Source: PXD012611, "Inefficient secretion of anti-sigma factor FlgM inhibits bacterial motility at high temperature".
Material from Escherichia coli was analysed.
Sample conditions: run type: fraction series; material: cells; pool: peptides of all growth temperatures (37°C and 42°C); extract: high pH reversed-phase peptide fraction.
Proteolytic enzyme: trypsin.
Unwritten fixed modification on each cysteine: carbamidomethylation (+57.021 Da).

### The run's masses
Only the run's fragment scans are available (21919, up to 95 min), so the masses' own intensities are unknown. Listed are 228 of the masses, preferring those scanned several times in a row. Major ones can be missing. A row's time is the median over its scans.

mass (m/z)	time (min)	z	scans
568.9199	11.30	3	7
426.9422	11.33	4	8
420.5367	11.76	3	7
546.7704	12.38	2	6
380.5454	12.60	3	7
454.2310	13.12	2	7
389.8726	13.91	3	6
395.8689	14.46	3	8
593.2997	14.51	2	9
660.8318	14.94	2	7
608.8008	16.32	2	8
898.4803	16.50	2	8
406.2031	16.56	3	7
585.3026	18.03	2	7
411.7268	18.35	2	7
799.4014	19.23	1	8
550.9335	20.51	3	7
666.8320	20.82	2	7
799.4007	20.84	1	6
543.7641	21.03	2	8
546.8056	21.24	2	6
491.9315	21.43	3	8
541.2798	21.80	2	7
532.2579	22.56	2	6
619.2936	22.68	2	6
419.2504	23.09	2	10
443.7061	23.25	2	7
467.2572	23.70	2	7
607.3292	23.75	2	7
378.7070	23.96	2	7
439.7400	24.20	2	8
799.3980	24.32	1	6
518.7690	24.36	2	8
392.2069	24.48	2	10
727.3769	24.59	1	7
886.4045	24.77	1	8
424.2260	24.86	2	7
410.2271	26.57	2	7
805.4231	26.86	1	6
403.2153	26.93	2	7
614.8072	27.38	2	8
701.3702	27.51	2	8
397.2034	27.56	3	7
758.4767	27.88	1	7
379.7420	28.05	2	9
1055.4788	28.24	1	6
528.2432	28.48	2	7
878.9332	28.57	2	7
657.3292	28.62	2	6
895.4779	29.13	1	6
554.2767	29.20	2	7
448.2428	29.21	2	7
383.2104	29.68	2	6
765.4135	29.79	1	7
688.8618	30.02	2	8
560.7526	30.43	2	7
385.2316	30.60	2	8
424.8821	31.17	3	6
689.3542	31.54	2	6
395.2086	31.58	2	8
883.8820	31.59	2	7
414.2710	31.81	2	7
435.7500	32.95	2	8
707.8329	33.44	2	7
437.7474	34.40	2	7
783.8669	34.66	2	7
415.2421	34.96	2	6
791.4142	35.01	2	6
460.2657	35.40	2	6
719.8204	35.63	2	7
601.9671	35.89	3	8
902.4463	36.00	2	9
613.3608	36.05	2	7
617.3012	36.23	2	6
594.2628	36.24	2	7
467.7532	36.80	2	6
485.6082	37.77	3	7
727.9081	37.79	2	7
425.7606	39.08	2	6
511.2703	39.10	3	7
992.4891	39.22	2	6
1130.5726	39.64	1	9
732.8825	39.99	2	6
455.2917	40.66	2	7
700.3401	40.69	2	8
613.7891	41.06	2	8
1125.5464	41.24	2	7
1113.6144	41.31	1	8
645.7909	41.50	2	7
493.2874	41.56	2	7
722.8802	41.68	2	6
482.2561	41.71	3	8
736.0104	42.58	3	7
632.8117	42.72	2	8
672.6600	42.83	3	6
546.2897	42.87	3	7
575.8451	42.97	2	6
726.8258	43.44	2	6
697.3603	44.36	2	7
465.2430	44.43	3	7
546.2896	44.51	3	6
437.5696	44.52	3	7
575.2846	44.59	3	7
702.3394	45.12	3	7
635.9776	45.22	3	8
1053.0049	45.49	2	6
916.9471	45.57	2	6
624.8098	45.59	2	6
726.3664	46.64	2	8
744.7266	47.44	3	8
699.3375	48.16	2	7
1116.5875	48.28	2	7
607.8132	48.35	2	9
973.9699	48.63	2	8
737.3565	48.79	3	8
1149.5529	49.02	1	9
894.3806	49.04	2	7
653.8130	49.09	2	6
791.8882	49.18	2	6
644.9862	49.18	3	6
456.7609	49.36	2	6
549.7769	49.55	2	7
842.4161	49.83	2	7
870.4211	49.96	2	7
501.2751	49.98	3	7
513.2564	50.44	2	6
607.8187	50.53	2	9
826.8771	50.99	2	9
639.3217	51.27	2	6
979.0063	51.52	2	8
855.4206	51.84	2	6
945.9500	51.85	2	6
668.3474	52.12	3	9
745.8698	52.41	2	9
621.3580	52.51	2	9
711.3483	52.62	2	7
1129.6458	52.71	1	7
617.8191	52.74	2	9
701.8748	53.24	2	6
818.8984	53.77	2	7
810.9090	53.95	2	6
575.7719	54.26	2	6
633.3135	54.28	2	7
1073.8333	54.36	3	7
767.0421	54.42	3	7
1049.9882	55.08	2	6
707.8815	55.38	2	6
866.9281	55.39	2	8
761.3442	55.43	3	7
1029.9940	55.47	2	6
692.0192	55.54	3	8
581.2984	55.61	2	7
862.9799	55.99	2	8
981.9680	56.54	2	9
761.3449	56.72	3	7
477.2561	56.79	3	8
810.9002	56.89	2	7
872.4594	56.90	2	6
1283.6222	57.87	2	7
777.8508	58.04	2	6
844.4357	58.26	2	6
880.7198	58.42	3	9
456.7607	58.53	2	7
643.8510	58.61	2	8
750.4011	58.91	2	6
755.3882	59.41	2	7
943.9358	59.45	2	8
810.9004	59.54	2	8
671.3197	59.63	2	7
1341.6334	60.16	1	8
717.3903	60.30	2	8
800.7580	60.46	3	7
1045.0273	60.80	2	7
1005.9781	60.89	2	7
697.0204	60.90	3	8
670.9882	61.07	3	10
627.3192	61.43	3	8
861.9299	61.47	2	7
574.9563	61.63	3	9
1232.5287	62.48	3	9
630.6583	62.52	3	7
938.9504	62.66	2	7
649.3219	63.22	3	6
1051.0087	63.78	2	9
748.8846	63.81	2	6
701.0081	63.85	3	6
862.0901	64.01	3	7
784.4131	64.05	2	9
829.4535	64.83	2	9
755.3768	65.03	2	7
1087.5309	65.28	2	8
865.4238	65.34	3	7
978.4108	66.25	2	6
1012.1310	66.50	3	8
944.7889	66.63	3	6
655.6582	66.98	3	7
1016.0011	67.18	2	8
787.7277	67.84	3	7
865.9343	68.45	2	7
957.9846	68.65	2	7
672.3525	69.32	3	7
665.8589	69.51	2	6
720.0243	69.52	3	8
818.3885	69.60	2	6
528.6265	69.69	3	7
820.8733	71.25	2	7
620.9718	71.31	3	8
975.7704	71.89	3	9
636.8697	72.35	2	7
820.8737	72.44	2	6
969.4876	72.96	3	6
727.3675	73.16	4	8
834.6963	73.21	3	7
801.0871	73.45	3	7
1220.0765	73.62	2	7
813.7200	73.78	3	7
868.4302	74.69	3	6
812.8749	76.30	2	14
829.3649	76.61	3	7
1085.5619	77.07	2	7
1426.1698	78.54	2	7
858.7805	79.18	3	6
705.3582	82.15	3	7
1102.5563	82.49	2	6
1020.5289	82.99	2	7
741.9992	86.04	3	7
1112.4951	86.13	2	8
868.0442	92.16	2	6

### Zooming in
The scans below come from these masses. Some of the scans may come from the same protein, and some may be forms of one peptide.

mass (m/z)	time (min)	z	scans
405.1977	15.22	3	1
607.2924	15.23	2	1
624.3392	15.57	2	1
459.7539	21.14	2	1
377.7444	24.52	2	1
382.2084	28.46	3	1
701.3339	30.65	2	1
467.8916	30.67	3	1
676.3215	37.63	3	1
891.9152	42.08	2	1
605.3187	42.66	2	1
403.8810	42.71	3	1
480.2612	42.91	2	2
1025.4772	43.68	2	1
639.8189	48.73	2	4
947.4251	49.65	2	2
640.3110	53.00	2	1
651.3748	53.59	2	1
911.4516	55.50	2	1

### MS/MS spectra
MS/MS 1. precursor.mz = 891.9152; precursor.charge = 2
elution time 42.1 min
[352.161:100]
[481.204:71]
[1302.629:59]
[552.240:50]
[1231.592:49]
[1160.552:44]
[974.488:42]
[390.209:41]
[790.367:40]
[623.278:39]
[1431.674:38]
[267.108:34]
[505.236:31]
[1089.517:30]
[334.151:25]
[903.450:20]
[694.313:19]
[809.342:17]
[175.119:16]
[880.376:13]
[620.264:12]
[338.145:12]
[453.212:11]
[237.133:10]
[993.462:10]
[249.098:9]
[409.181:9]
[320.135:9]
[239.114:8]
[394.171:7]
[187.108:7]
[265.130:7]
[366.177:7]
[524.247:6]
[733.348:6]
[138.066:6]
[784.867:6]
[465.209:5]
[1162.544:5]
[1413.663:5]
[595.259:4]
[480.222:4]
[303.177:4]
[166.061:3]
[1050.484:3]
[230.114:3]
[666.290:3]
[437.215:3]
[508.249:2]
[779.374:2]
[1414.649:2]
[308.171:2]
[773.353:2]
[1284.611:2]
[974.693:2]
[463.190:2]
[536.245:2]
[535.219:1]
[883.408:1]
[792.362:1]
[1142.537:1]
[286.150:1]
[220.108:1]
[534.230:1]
ID: DVHEAAADALGLDDSQR
Estimated probability: 99%
Source protein: Type IV methyl-directed restriction enzyme EcoKMrr (mrr, P24202)
Ion assignments: 175.119 y1; 187.108 a2; 237.133 internal VH; 239.114 internal HE-CO; 249.098 internal HE-H2O; 267.108 internal HE; 286.150 y2-NH3; 303.177 y2; 320.135 internal HEA-H2O; 334.151 b3-H2O; 338.145 internal HEA; 352.161 b3; 366.177 internal VHE; 390.209 y3; 409.181 internal HEAA; 437.215 internal VHEA; 453.212 a4; 463.190 b4-H2O; 481.204 b4; 505.236 y4; 524.247 a5; 534.230 b5-H2O; 552.240 b5; 620.264 y5; 623.278 b6; 694.313 b7; 733.348 y6; 784.867 y15(2+); 790.367 y7; 809.342 b8; 880.376 b9; 883.408 parent-NH3(2+); 903.450 y8; 974.488 y9; 993.462 b10; 1050.484 b11; 1089.517 y10; 1142.537 y11-H2O; 1160.552 y11; 1231.592 y12; 1284.611 y13-H2O; 1302.629 y13; 1413.663 y14-H2O; 1414.649 y14-NH3; 1431.674 y14

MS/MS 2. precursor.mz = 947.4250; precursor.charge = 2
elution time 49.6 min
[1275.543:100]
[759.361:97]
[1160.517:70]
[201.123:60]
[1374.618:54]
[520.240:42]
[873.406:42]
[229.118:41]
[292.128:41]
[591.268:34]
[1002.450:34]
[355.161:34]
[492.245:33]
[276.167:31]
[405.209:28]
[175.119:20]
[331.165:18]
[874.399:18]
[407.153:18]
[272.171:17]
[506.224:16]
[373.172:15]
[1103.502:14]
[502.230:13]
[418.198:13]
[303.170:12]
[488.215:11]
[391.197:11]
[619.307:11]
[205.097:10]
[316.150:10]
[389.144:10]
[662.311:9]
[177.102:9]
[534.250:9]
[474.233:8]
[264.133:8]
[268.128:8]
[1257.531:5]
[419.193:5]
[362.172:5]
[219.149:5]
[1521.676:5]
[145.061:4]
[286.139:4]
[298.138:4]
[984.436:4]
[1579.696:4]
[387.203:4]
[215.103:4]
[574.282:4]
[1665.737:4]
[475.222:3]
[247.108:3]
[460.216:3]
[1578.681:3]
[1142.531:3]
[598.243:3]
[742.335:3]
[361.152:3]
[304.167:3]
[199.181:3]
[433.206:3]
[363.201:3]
ID: DLSGFVDGTENPAGEETR
Estimated probability: 99%
Source protein: Dye-decolorizing peroxidase YfeX (yfeX, P76536)
Ion assignments: 145.061 internal SG; 175.119 y1; 177.102 internal GF-CO; 201.123 a2; 205.097 internal GF; 215.103 internal VD; 229.118 b2; 276.167 y2; 292.128 internal SGF; 298.138 b3-H2O; 304.167 internal GFV; 316.150 b3; 355.161 b4-H2O; 362.172 internal FVD; 373.172 b4; 387.203 y3-H2O; 391.197 internal SGFV; 405.209 y3; 419.193 internal GFVD; 492.245 a5; 502.230 b5-H2O; 520.240 b5; 534.250 y4; 591.268 y5; 619.307 b6; 662.311 y6; 742.335 y7-NH3; 759.361 y7; 873.406 y8; 874.399 b9-H2O; 984.436 y9-H2O; 1002.450 y9; 1103.502 y10; 1160.517 y11; 1257.531 y12-H2O; 1275.543 y12; 1374.618 y13; 1521.676 y14; 1665.737 y16

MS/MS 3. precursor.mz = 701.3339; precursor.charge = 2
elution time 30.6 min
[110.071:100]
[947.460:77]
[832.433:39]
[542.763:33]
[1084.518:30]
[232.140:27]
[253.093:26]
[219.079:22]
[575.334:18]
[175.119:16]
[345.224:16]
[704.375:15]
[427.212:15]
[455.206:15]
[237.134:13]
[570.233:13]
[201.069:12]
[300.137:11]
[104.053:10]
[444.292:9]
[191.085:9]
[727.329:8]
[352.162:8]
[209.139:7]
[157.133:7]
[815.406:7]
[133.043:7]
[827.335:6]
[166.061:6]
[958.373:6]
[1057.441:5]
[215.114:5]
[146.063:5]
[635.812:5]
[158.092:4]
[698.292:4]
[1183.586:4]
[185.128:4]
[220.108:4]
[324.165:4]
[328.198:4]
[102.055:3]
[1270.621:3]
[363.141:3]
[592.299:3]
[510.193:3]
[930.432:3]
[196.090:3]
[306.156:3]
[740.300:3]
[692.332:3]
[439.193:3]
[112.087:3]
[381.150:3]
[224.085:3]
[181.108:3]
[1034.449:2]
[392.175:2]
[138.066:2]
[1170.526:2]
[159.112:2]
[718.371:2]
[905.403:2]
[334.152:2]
ID: MSVHDQEMVIGR
Estimated probability: 99%
Source protein: Dye-decolorizing peroxidase YfeX (yfeX, P76536)
Ion assignments: 102.055 imm(E); 104.053 imm(M); 110.071 imm(H); 112.087 imm(R-NH3); 158.092 y1-NH3; 175.119 y1; 191.085 a2; 201.069 b2-H2O; 209.139 internal VH-CO; 215.114 y2-NH3; 219.079 b2; 232.140 y2; 237.134 internal VH; 253.093 internal HD; 300.137 b3-H2O; 306.156 internal SVH-H2O; 324.165 internal SVH; 328.198 y3-NH3; 345.224 y3; 352.162 internal VHD; 381.150 internal HDQ; 427.212 a4; 439.193 internal SVHD; 444.292 y4; 455.206 b4; 510.193 internal HDQE; 542.763 y9(2+); 570.233 b5; 575.334 y5; 592.299 y10(2+); 635.812 y11(2+); 692.332 parent-H2O(2+); 698.292 b6; 704.375 y6; 815.406 y7-NH3; 827.335 b7; 832.433 y7; 930.432 y8-NH3; 947.460 y8; 958.373 b8; 1057.441 b9; 1084.518 y9; 1170.526 b10; 1183.586 y10; 1270.621 y11

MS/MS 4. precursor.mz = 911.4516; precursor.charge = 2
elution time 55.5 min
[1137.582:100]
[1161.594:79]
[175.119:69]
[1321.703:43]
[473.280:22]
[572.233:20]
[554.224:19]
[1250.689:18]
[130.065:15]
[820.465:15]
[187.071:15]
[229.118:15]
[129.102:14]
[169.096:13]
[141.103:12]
ID: EGGEQAISTEAYIALNR
Estimated probability: 90%
Source protein: 3-dehydroquinate dehydratase (aroD, Q8X5X7)
Ion assignments: 175.119 y1; 187.071 b2; 473.280 y4; 554.224 b6-H2O; 572.233 b6; 820.465 y7; 1137.582 y10; 1250.689 y11; 1321.703 y12

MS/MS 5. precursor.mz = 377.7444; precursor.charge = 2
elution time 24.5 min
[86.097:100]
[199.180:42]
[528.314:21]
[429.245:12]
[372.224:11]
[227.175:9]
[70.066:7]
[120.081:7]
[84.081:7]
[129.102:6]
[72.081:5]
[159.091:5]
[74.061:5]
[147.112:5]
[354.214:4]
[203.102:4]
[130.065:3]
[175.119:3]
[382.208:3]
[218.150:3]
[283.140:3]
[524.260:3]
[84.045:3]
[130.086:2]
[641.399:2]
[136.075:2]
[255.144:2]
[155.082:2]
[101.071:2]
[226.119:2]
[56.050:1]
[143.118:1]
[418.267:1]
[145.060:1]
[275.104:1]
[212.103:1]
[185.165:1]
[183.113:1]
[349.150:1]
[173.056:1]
ID: LIVGPGAK
Estimated probability: 99%
Source protein: Fructose-1,6-bisphosphatase 1 class 2 (glpX, P0A9C9)
Ion assignments: 70.066 imm(P); 72.081 imm(V); 84.081 imm(K-NH3); 86.097 imm(L/I); 129.102 y1-H2O; 130.086 y1-NH3; 147.112 y1; 155.082 internal GP; 199.180 a2; 212.103 internal GPG; 218.150 y2; 226.119 internal PGA; 227.175 b2; 283.140 internal GPGA; 354.214 y4-H2O; 372.224 y4; 429.245 y5; 528.314 y6; 641.399 y7

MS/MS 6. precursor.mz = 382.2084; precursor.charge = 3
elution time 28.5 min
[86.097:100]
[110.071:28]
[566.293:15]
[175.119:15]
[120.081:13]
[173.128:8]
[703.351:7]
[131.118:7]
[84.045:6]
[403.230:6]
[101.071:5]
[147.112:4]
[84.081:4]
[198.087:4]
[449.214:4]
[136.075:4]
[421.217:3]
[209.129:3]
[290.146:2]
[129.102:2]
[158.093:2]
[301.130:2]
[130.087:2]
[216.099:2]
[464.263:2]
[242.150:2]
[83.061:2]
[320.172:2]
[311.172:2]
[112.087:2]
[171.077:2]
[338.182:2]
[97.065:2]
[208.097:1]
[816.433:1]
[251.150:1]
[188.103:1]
ID: IQSIHYLDR
Estimated probability: 99%
Source protein: Fructose-1,6-bisphosphatase 1 class 2 (glpX, P0A9C9)
Ion assignments: 84.045 imm(Q-NH3); 86.097 imm(L/I); 101.071 imm(Q); 110.071 imm(H); 112.087 imm(R-NH3); 136.075 imm(Y); 158.093 y1-NH3; 175.119 y1; 188.103 internal QS-CO; 198.087 internal QS-H2O; 216.099 internal QS; 242.150 b2; 251.150 internal IH; 290.146 y2; 301.130 internal HY; 311.172 b3-H2O; 320.172 internal SIH-H2O; 338.182 internal SIH; 403.230 y3; 566.293 y4; 703.351 y5; 816.433 y6

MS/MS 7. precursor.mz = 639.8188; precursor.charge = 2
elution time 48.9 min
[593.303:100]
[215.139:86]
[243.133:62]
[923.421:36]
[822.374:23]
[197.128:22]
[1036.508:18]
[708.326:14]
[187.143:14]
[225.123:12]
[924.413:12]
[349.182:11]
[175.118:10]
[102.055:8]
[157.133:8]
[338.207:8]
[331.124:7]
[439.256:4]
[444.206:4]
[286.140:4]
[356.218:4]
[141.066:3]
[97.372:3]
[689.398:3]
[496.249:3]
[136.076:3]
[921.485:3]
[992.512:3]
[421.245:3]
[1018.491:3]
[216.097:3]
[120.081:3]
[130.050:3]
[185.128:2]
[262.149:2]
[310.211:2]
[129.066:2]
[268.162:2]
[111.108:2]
ID: ELLTNDPFSSR
Estimated probability: 99%
Source protein: Uncharacterized lipoprotein YbjP (ybjP, P75818)
Ion assignments: 102.055 a1; 120.081 imm(F); 175.118 y1; 215.139 a2; 216.097 internal TN; 225.123 b2-H2O; 243.133 b2; 262.149 y2; 331.124 internal TND; 338.207 b3-H2O; 349.182 y3; 356.218 b3; 439.256 b4-H2O; 444.206 internal LTND; 496.249 y4; 593.303 y5; 708.326 y6; 822.374 y7; 923.421 y8; 1018.491 y9-H2O; 1036.508 y9

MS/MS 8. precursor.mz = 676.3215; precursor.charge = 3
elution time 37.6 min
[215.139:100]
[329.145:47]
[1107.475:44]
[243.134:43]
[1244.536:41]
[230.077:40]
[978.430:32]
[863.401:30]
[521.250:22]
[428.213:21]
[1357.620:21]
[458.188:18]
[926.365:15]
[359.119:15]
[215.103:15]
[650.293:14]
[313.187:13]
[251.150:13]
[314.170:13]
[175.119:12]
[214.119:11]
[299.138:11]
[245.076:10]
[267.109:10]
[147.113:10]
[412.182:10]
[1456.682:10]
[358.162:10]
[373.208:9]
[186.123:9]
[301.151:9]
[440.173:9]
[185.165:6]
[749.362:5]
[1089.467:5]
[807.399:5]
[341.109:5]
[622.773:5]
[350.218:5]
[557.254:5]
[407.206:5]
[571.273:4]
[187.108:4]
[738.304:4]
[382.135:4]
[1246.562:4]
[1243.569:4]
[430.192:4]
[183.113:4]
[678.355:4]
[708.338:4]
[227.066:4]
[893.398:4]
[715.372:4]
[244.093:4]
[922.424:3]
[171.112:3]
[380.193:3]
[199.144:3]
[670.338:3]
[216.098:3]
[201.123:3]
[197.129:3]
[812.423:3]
ID: unknown

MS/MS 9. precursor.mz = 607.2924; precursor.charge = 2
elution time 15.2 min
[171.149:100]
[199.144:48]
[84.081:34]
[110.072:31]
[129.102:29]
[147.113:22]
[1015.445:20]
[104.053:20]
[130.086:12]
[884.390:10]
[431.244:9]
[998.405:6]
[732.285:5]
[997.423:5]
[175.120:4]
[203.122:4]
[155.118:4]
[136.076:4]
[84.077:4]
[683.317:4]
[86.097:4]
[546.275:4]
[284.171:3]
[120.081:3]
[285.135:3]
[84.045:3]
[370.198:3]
ID: VVMSNHDFHK
Estimated probability: 99%
Source protein: 3-dehydroquinate dehydratase (aroD, Q8X5X7)
Ion assignments: 84.081 imm(K-NH3); 104.053 imm(M); 110.072 imm(H); 120.081 imm(F); 129.102 y1-H2O; 130.086 y1-NH3; 147.113 y1; 171.149 a2; 199.144 b2; 284.171 y2; 285.135 internal FH; 431.244 y3; 546.275 y4; 683.317 y5; 884.390 y7; 997.423 y8-H2O; 998.405 y8-NH3; 1015.445 y8

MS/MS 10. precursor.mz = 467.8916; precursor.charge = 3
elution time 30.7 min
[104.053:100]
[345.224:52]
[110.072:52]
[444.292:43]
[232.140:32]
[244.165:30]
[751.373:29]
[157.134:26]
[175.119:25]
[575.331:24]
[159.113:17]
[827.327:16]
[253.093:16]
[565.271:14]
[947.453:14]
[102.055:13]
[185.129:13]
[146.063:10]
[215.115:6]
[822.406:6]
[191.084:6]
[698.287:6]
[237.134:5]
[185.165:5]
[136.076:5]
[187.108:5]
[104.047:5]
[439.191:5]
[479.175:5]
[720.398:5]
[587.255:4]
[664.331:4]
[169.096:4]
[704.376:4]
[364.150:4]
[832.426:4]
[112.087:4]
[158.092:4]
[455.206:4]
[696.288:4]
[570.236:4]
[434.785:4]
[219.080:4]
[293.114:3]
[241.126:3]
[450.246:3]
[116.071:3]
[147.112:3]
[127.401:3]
Same neutral mass as scan 3, in a different charge state and at about the same time. The peaks in common include scan 3's y1, y2, y3, y4, y5, y6, y7 and y8.
ID: MSVHDQEMVIGR
Estimated probability: 99%
Source protein: Dye-decolorizing peroxidase YfeX (yfeX, P76536)
Ion assignments: 102.055 imm(E); 104.053 imm(M); 110.072 imm(H); 112.087 imm(R-NH3); 158.092 y1-NH3; 159.113 internal SV-CO; 169.096 internal SV-H2O; 175.119 y1; 187.108 internal SV; 191.084 a2; 215.115 y2-NH3; 219.080 b2; 232.140 y2; 237.134 internal VH; 253.093 internal HD; 345.224 y3; 439.191 internal SVHD; 444.292 y4; 455.206 b4; 570.236 b5; 575.331 y5; 698.287 b6; 704.376 y6; 827.327 b7; 832.426 y7; 947.453 y8

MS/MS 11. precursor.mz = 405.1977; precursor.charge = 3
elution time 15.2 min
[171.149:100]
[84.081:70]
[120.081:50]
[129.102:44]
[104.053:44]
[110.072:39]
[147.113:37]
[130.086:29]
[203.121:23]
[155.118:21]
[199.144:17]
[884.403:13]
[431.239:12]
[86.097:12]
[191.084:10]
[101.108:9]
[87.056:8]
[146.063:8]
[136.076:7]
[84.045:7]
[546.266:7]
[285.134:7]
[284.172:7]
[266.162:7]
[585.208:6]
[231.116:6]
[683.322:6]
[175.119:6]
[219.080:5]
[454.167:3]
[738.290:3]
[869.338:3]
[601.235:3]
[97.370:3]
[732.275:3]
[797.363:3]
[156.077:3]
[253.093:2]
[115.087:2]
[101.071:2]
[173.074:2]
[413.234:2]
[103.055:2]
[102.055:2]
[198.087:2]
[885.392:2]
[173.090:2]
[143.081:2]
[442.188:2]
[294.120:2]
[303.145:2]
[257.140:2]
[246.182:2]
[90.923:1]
Same neutral mass as scan 9, at another charge and at about the same time. The peaks in common include scan 9's b2, y1, y2, y3, y4, y5 and y7.
ID: VVMSNHDFHK
Estimated probability: 99%
Source protein: 3-dehydroquinate dehydratase (aroD, Q8X5X7)
Ion assignments: 84.081 imm(K-NH3); 87.056 imm(N); 101.108 imm(K); 104.053 imm(M); 110.072 imm(H); 120.081 imm(F); 129.102 y1-H2O; 130.086 y1-NH3; 147.113 y1; 171.149 a2; 191.084 internal MS-CO; 199.144 b2; 203.121 internal VM-CO; 219.080 internal MS; 231.116 internal VM; 253.093 internal HD; 257.140 internal FH-CO; 266.162 y2-H2O; 284.172 y2; 285.134 internal FH; 431.239 y3; 454.167 internal SNHD; 546.266 y4; 683.322 y5; 797.363 y6; 884.403 y7

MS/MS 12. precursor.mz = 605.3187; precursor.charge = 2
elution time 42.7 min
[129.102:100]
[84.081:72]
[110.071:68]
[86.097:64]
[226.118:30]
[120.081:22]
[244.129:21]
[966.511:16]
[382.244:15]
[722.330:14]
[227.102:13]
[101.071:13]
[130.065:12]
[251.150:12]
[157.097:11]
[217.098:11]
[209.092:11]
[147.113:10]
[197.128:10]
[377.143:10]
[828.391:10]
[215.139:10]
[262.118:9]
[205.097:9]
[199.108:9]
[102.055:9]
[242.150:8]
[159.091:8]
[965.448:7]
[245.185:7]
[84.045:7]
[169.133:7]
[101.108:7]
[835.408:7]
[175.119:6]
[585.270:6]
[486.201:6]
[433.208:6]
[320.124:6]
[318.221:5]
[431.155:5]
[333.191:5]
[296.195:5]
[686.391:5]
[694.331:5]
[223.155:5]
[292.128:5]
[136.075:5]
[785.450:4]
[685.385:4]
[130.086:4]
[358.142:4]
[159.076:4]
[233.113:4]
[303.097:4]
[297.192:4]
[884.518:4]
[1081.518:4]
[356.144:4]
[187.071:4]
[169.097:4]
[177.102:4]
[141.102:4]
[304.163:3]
ID: KDPEMQVHIL
Estimated probability: 90%
Source protein: Fructose-1,6-bisphosphatase 1 class 2 (glpX, P0A9C9)
Ion assignments: 84.045 imm(E-H2O); 84.081 imm(K-NH3); 86.097 imm(L/I); 101.071 imm(Q); 101.108 a1; 102.055 imm(E); 110.071 imm(H); 226.118 b2-H2O; 227.102 b2-NH3; 244.129 b2; 245.185 y2; 292.128 b5-H2O(2+); 358.142 internal PEM; 382.244 y3; 486.201 internal PEMQ; 585.270 internal PEMQV; 722.330 internal PEMQVH; 828.391 b7; 965.448 b8; 966.511 y8

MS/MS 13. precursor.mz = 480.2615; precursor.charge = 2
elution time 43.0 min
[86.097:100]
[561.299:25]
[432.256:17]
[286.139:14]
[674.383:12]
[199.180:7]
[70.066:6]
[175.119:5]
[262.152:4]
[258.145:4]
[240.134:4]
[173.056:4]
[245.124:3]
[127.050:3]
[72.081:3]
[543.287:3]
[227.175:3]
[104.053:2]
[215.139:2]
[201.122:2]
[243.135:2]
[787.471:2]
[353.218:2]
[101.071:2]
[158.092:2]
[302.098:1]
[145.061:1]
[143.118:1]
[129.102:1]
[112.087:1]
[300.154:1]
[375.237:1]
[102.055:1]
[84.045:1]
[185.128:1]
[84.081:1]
ID: GDLLEGISR
Estimated probability: 99%
Source protein: Fructose-1,6-bisphosphatase 1 class 2 (glpX, P0A9C9)
Ion assignments: 84.045 imm(E-H2O); 86.097 imm(L/I); 102.055 imm(E); 112.087 imm(R-NH3); 145.061 a2; 158.092 y1-NH3; 173.056 b2; 175.119 y1; 199.180 internal LL-CO; 201.122 internal IS; 215.139 internal LE-CO; 227.175 internal LL; 243.135 internal LE; 245.124 y2-NH3; 258.145 a3; 262.152 y2; 286.139 b3; 300.154 internal LEG; 375.237 y3; 432.256 y4; 543.287 y5-H2O; 561.299 y5; 674.383 y6; 787.471 y7

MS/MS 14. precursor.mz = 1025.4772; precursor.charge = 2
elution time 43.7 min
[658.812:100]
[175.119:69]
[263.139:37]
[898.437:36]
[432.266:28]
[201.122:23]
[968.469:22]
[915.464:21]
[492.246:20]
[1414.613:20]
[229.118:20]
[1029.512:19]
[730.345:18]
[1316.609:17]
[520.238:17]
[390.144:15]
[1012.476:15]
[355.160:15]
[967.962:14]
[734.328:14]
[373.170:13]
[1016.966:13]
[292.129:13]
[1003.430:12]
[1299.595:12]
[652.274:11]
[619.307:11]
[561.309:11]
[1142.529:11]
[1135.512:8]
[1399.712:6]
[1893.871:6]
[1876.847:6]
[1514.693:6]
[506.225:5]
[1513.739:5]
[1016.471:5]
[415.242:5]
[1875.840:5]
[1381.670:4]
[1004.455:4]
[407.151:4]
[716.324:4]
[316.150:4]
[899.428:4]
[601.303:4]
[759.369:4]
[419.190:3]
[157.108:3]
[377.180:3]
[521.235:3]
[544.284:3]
Compared with scan 2, this peptide measures about 156.10 Da heavier. Shared peaks include that scan's b2, b3, b4, b5, b6 and y1. Shifted by that mass: scan 2's y2 to 432.266 (y3 here), y3 to 561.309 (y4 here), y7 to 915.464 (y8 here), y8 to 1029.512 (y9 here), y11 to 1316.609 (y12 here).
ID: DLSGFVDGTENPAGEETRR
Estimated probability: 99%
Source protein: Dye-decolorizing peroxidase YfeX (yfeX, P76536)
Ion assignments: 157.108 y1-H2O; 175.119 y1; 201.122 a2; 229.118 b2; 292.129 internal SGF; 316.150 b3; 355.160 b4-H2O; 373.170 b4; 415.242 y3-NH3; 419.190 internal GFVD; 432.266 y3; 492.246 a5; 520.238 b5; 544.284 y4-NH3; 561.309 y4; 601.303 b6-H2O; 619.307 b6; 658.812 y12(2+); 716.324 y13(2+); 730.345 y6-NH3; 734.328 b7; 898.437 y8-NH3; 915.464 y8; 967.962 y18(2+); 968.469 y18(2+) 13C; 1003.430 b10-H2O; 1012.476 y9-NH3; 1016.471 parent-H2O(2+); 1016.966 parent-NH3(2+); 1029.512 y9; 1299.595 y12-NH3; 1316.609 y12; 1414.613 y13-NH3; 1875.840 b18; 1876.847 b18 13C

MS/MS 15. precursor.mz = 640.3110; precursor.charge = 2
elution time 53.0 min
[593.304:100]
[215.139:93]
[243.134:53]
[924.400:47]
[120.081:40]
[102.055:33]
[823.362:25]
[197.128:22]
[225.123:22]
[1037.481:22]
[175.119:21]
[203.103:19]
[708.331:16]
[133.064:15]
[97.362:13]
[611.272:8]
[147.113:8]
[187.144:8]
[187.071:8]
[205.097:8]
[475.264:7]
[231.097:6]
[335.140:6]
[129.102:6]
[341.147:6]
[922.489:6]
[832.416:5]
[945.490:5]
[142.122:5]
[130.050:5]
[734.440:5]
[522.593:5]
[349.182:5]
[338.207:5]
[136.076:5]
Compared with scan 7, this peptide measures about 0.98 Da heavier. The peaks in common include that scan's b2, y1, y3, y5 and y6. Shifted by that mass: scan 7's y7 to 823.362, y8 to 924.400, y9 to 1037.481.
ID: ELLTN[+0.9840]DPFSSR
Estimated probability: 99%
Source protein: Uncharacterized lipoprotein YbjP (ybjP, P75818)
Ion assignments: 102.055 a1; 120.081 imm(F); 175.119 y1; 215.139 a2; 225.123 b2-H2O; 243.134 b2; 338.207 b3-H2O; 349.182 y3; 593.304 y5; 708.331 y6; 823.362 y7; 924.400 y8; 1037.481 y9

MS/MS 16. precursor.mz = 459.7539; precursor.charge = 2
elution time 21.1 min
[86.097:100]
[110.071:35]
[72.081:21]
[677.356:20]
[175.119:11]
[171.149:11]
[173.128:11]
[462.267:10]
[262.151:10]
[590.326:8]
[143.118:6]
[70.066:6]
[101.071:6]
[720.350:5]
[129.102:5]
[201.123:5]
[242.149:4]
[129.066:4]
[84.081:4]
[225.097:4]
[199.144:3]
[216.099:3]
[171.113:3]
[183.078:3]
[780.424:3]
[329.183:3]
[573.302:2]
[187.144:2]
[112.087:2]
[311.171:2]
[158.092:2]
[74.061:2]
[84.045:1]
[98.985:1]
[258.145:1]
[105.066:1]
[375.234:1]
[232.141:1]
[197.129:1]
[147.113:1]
ID: AGLSQSLSR
Estimated probability: 99%
Source protein: Type IV methyl-directed restriction enzyme EcoKMrr (mrr, P24202)
Ion assignments: 84.045 imm(Q-NH3); 86.097 imm(L/I); 101.071 a2; 112.087 imm(R-NH3); 129.066 b2; 143.118 internal GL-CO; 158.092 y1-NH3; 171.113 internal GL; 173.128 internal LS-CO; 175.119 y1; 201.123 internal LS; 216.099 internal SQ; 242.149 b3; 258.145 internal GLS; 262.151 y2; 311.171 b4-H2O; 329.183 b4; 375.234 y3; 462.267 y4; 573.302 y5-NH3; 590.326 y5; 677.356 y6

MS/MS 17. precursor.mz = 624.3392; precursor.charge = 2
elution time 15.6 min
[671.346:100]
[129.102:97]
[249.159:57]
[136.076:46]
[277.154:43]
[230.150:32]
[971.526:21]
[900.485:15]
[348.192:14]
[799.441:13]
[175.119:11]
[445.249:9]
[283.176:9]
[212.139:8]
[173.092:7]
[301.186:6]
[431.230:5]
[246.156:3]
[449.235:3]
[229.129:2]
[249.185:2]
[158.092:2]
ID: YLATKPEGAAAR
Estimated probability: 99%
Source protein: Type IV methyl-directed restriction enzyme EcoKMrr (mrr, P24202)
Ion assignments: 136.076 imm(Y); 158.092 y1-NH3; 173.092 internal AT; 175.119 y1; 212.139 internal TK-H2O; 229.129 y2-NH3; 230.150 internal TK; 246.156 y2; 249.159 a2; 277.154 b2; 283.176 internal ATK-H2O; 301.186 internal ATK; 348.192 b3; 431.230 b4-H2O; 445.249 y5; 449.235 b4; 671.346 y7; 799.441 y8; 900.485 y9; 971.526 y10

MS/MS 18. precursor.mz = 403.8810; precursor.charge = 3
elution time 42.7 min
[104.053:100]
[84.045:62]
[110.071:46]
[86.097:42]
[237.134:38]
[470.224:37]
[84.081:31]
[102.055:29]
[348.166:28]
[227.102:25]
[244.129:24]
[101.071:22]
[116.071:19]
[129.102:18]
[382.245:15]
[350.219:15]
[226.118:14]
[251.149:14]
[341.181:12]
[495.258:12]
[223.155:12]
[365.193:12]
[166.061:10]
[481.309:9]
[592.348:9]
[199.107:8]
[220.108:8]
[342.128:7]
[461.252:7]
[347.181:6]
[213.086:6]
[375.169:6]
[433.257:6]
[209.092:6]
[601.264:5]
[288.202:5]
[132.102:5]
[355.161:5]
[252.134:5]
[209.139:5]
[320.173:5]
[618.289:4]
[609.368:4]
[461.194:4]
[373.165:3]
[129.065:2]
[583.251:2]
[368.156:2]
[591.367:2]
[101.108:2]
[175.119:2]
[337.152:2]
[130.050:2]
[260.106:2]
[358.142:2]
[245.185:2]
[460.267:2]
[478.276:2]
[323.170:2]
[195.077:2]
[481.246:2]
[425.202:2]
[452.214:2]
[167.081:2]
Same neutral mass as scan 12, at another charge and at about the same time. Shared peaks include that scan's b2, y2 and y3.
ID: KDPEMQVHIL
Estimated probability: 99%
Source protein: Fructose-1,6-bisphosphatase 1 class 2 (glpX, P0A9C9)
Ion assignments: 84.045 imm(E-H2O); 84.081 imm(K-NH3); 86.097 imm(L/I); 101.071 imm(Q); 101.108 a1; 102.055 imm(E); 104.053 imm(M); 110.071 imm(H); 132.102 y1; 209.139 internal VH-CO; 213.086 internal DP; 223.155 internal HI-CO; 226.118 b2-H2O; 227.102 b2-NH3; 237.134 internal VH; 244.129 b2; 245.185 y2; 251.149 internal HI; 260.106 internal MQ; 323.170 b3-H2O; 341.181 b3; 342.128 internal DPE; 350.219 internal VHI; 358.142 internal PEM; 365.193 internal QVH; 382.245 y3; 452.214 b4-H2O; 470.224 b4; 478.276 internal QVHI; 481.309 y4; 583.251 b5-H2O; 592.348 y5-NH3; 601.264 b5; 609.368 y5

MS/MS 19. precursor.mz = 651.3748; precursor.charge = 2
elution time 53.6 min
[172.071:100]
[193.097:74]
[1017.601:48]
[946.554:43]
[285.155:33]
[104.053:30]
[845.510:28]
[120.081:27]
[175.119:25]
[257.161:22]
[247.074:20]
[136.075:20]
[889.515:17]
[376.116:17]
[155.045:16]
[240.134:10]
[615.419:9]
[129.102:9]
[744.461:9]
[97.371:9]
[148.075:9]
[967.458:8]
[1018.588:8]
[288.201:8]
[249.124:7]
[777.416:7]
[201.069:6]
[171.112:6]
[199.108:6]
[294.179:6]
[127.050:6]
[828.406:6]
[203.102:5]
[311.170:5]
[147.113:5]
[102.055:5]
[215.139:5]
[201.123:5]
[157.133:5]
ID: GNIATTETLLIR
Estimated probability: 99%
Source protein: Fructose-1,6-bisphosphatase 1 class 2 (glpX, P0A9C9)
Ion assignments: 102.055 imm(E); 155.045 b2-NH3; 172.071 b2; 175.119 y1; 203.102 internal TT; 215.139 internal TL; 257.161 a3; 285.155 b3; 288.201 y2; 615.419 y5; 744.461 y6; 845.510 y7; 946.554 y8; 1017.601 y9

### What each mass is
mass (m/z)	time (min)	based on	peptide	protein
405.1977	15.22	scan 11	VVMSNHDFHK	aroD
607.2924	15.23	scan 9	VVMSNHDFHK	aroD
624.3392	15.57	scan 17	YLATKPEGAAAR	mrr
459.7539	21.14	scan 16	AGLSQSLSR	mrr
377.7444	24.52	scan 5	LIVGPGAK	glpX
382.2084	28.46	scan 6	IQSIHYLDR	glpX
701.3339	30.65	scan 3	MSVHDQEMVIGR	yfeX
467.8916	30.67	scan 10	MSVHDQEMVIGR	yfeX
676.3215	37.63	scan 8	unassigned	-
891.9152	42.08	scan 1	DVHEAAADALGLDDSQR	mrr
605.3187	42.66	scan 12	KDPEMQVHIL	glpX
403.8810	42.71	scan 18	KDPEMQVHIL	glpX
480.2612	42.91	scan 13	GDLLEGISR	glpX
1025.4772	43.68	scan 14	DLSGFVDGTENPAGEETRR	yfeX
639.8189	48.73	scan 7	ELLTNDPFSSR	ybjP
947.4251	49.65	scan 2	DLSGFVDGTENPAGEETR	yfeX
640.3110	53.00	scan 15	ELLTN[+0.9840]DPFSSR	ybjP
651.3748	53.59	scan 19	GNIATTETLLIR	glpX
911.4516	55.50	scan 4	EGGEQAISTEAYIALNR	aroD

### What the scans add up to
- Scans 1, 16 and 17: 3 peptides of Type IV methyl-directed restriction enzyme EcoKMrr (mrr, P24202). These scans cover residues 16-44 and 69-77 of its 304 residues.
- Scans 2, 3, 10 and 14: 3 peptides of Dye-decolorizing peroxidase YfeX (yfeX, P76536). These scans cover residues 137-155 and 186-197 of its 299 residues.
- Scans 4, 9 and 11: 2 peptides of 3-dehydroquinate dehydratase (aroD, Q8X5X7). These scans cover residues 86-102 and 138-147 of its 252 residues.
- Scans 5, 6, 12, 13, 18 and 19: 5 peptides of Fructose-1,6-bisphosphatase 1 class 2 (glpX, P0A9C9). These scans cover residues 123-130, 288-296, 298-309 and 318-336 of its 336 residues.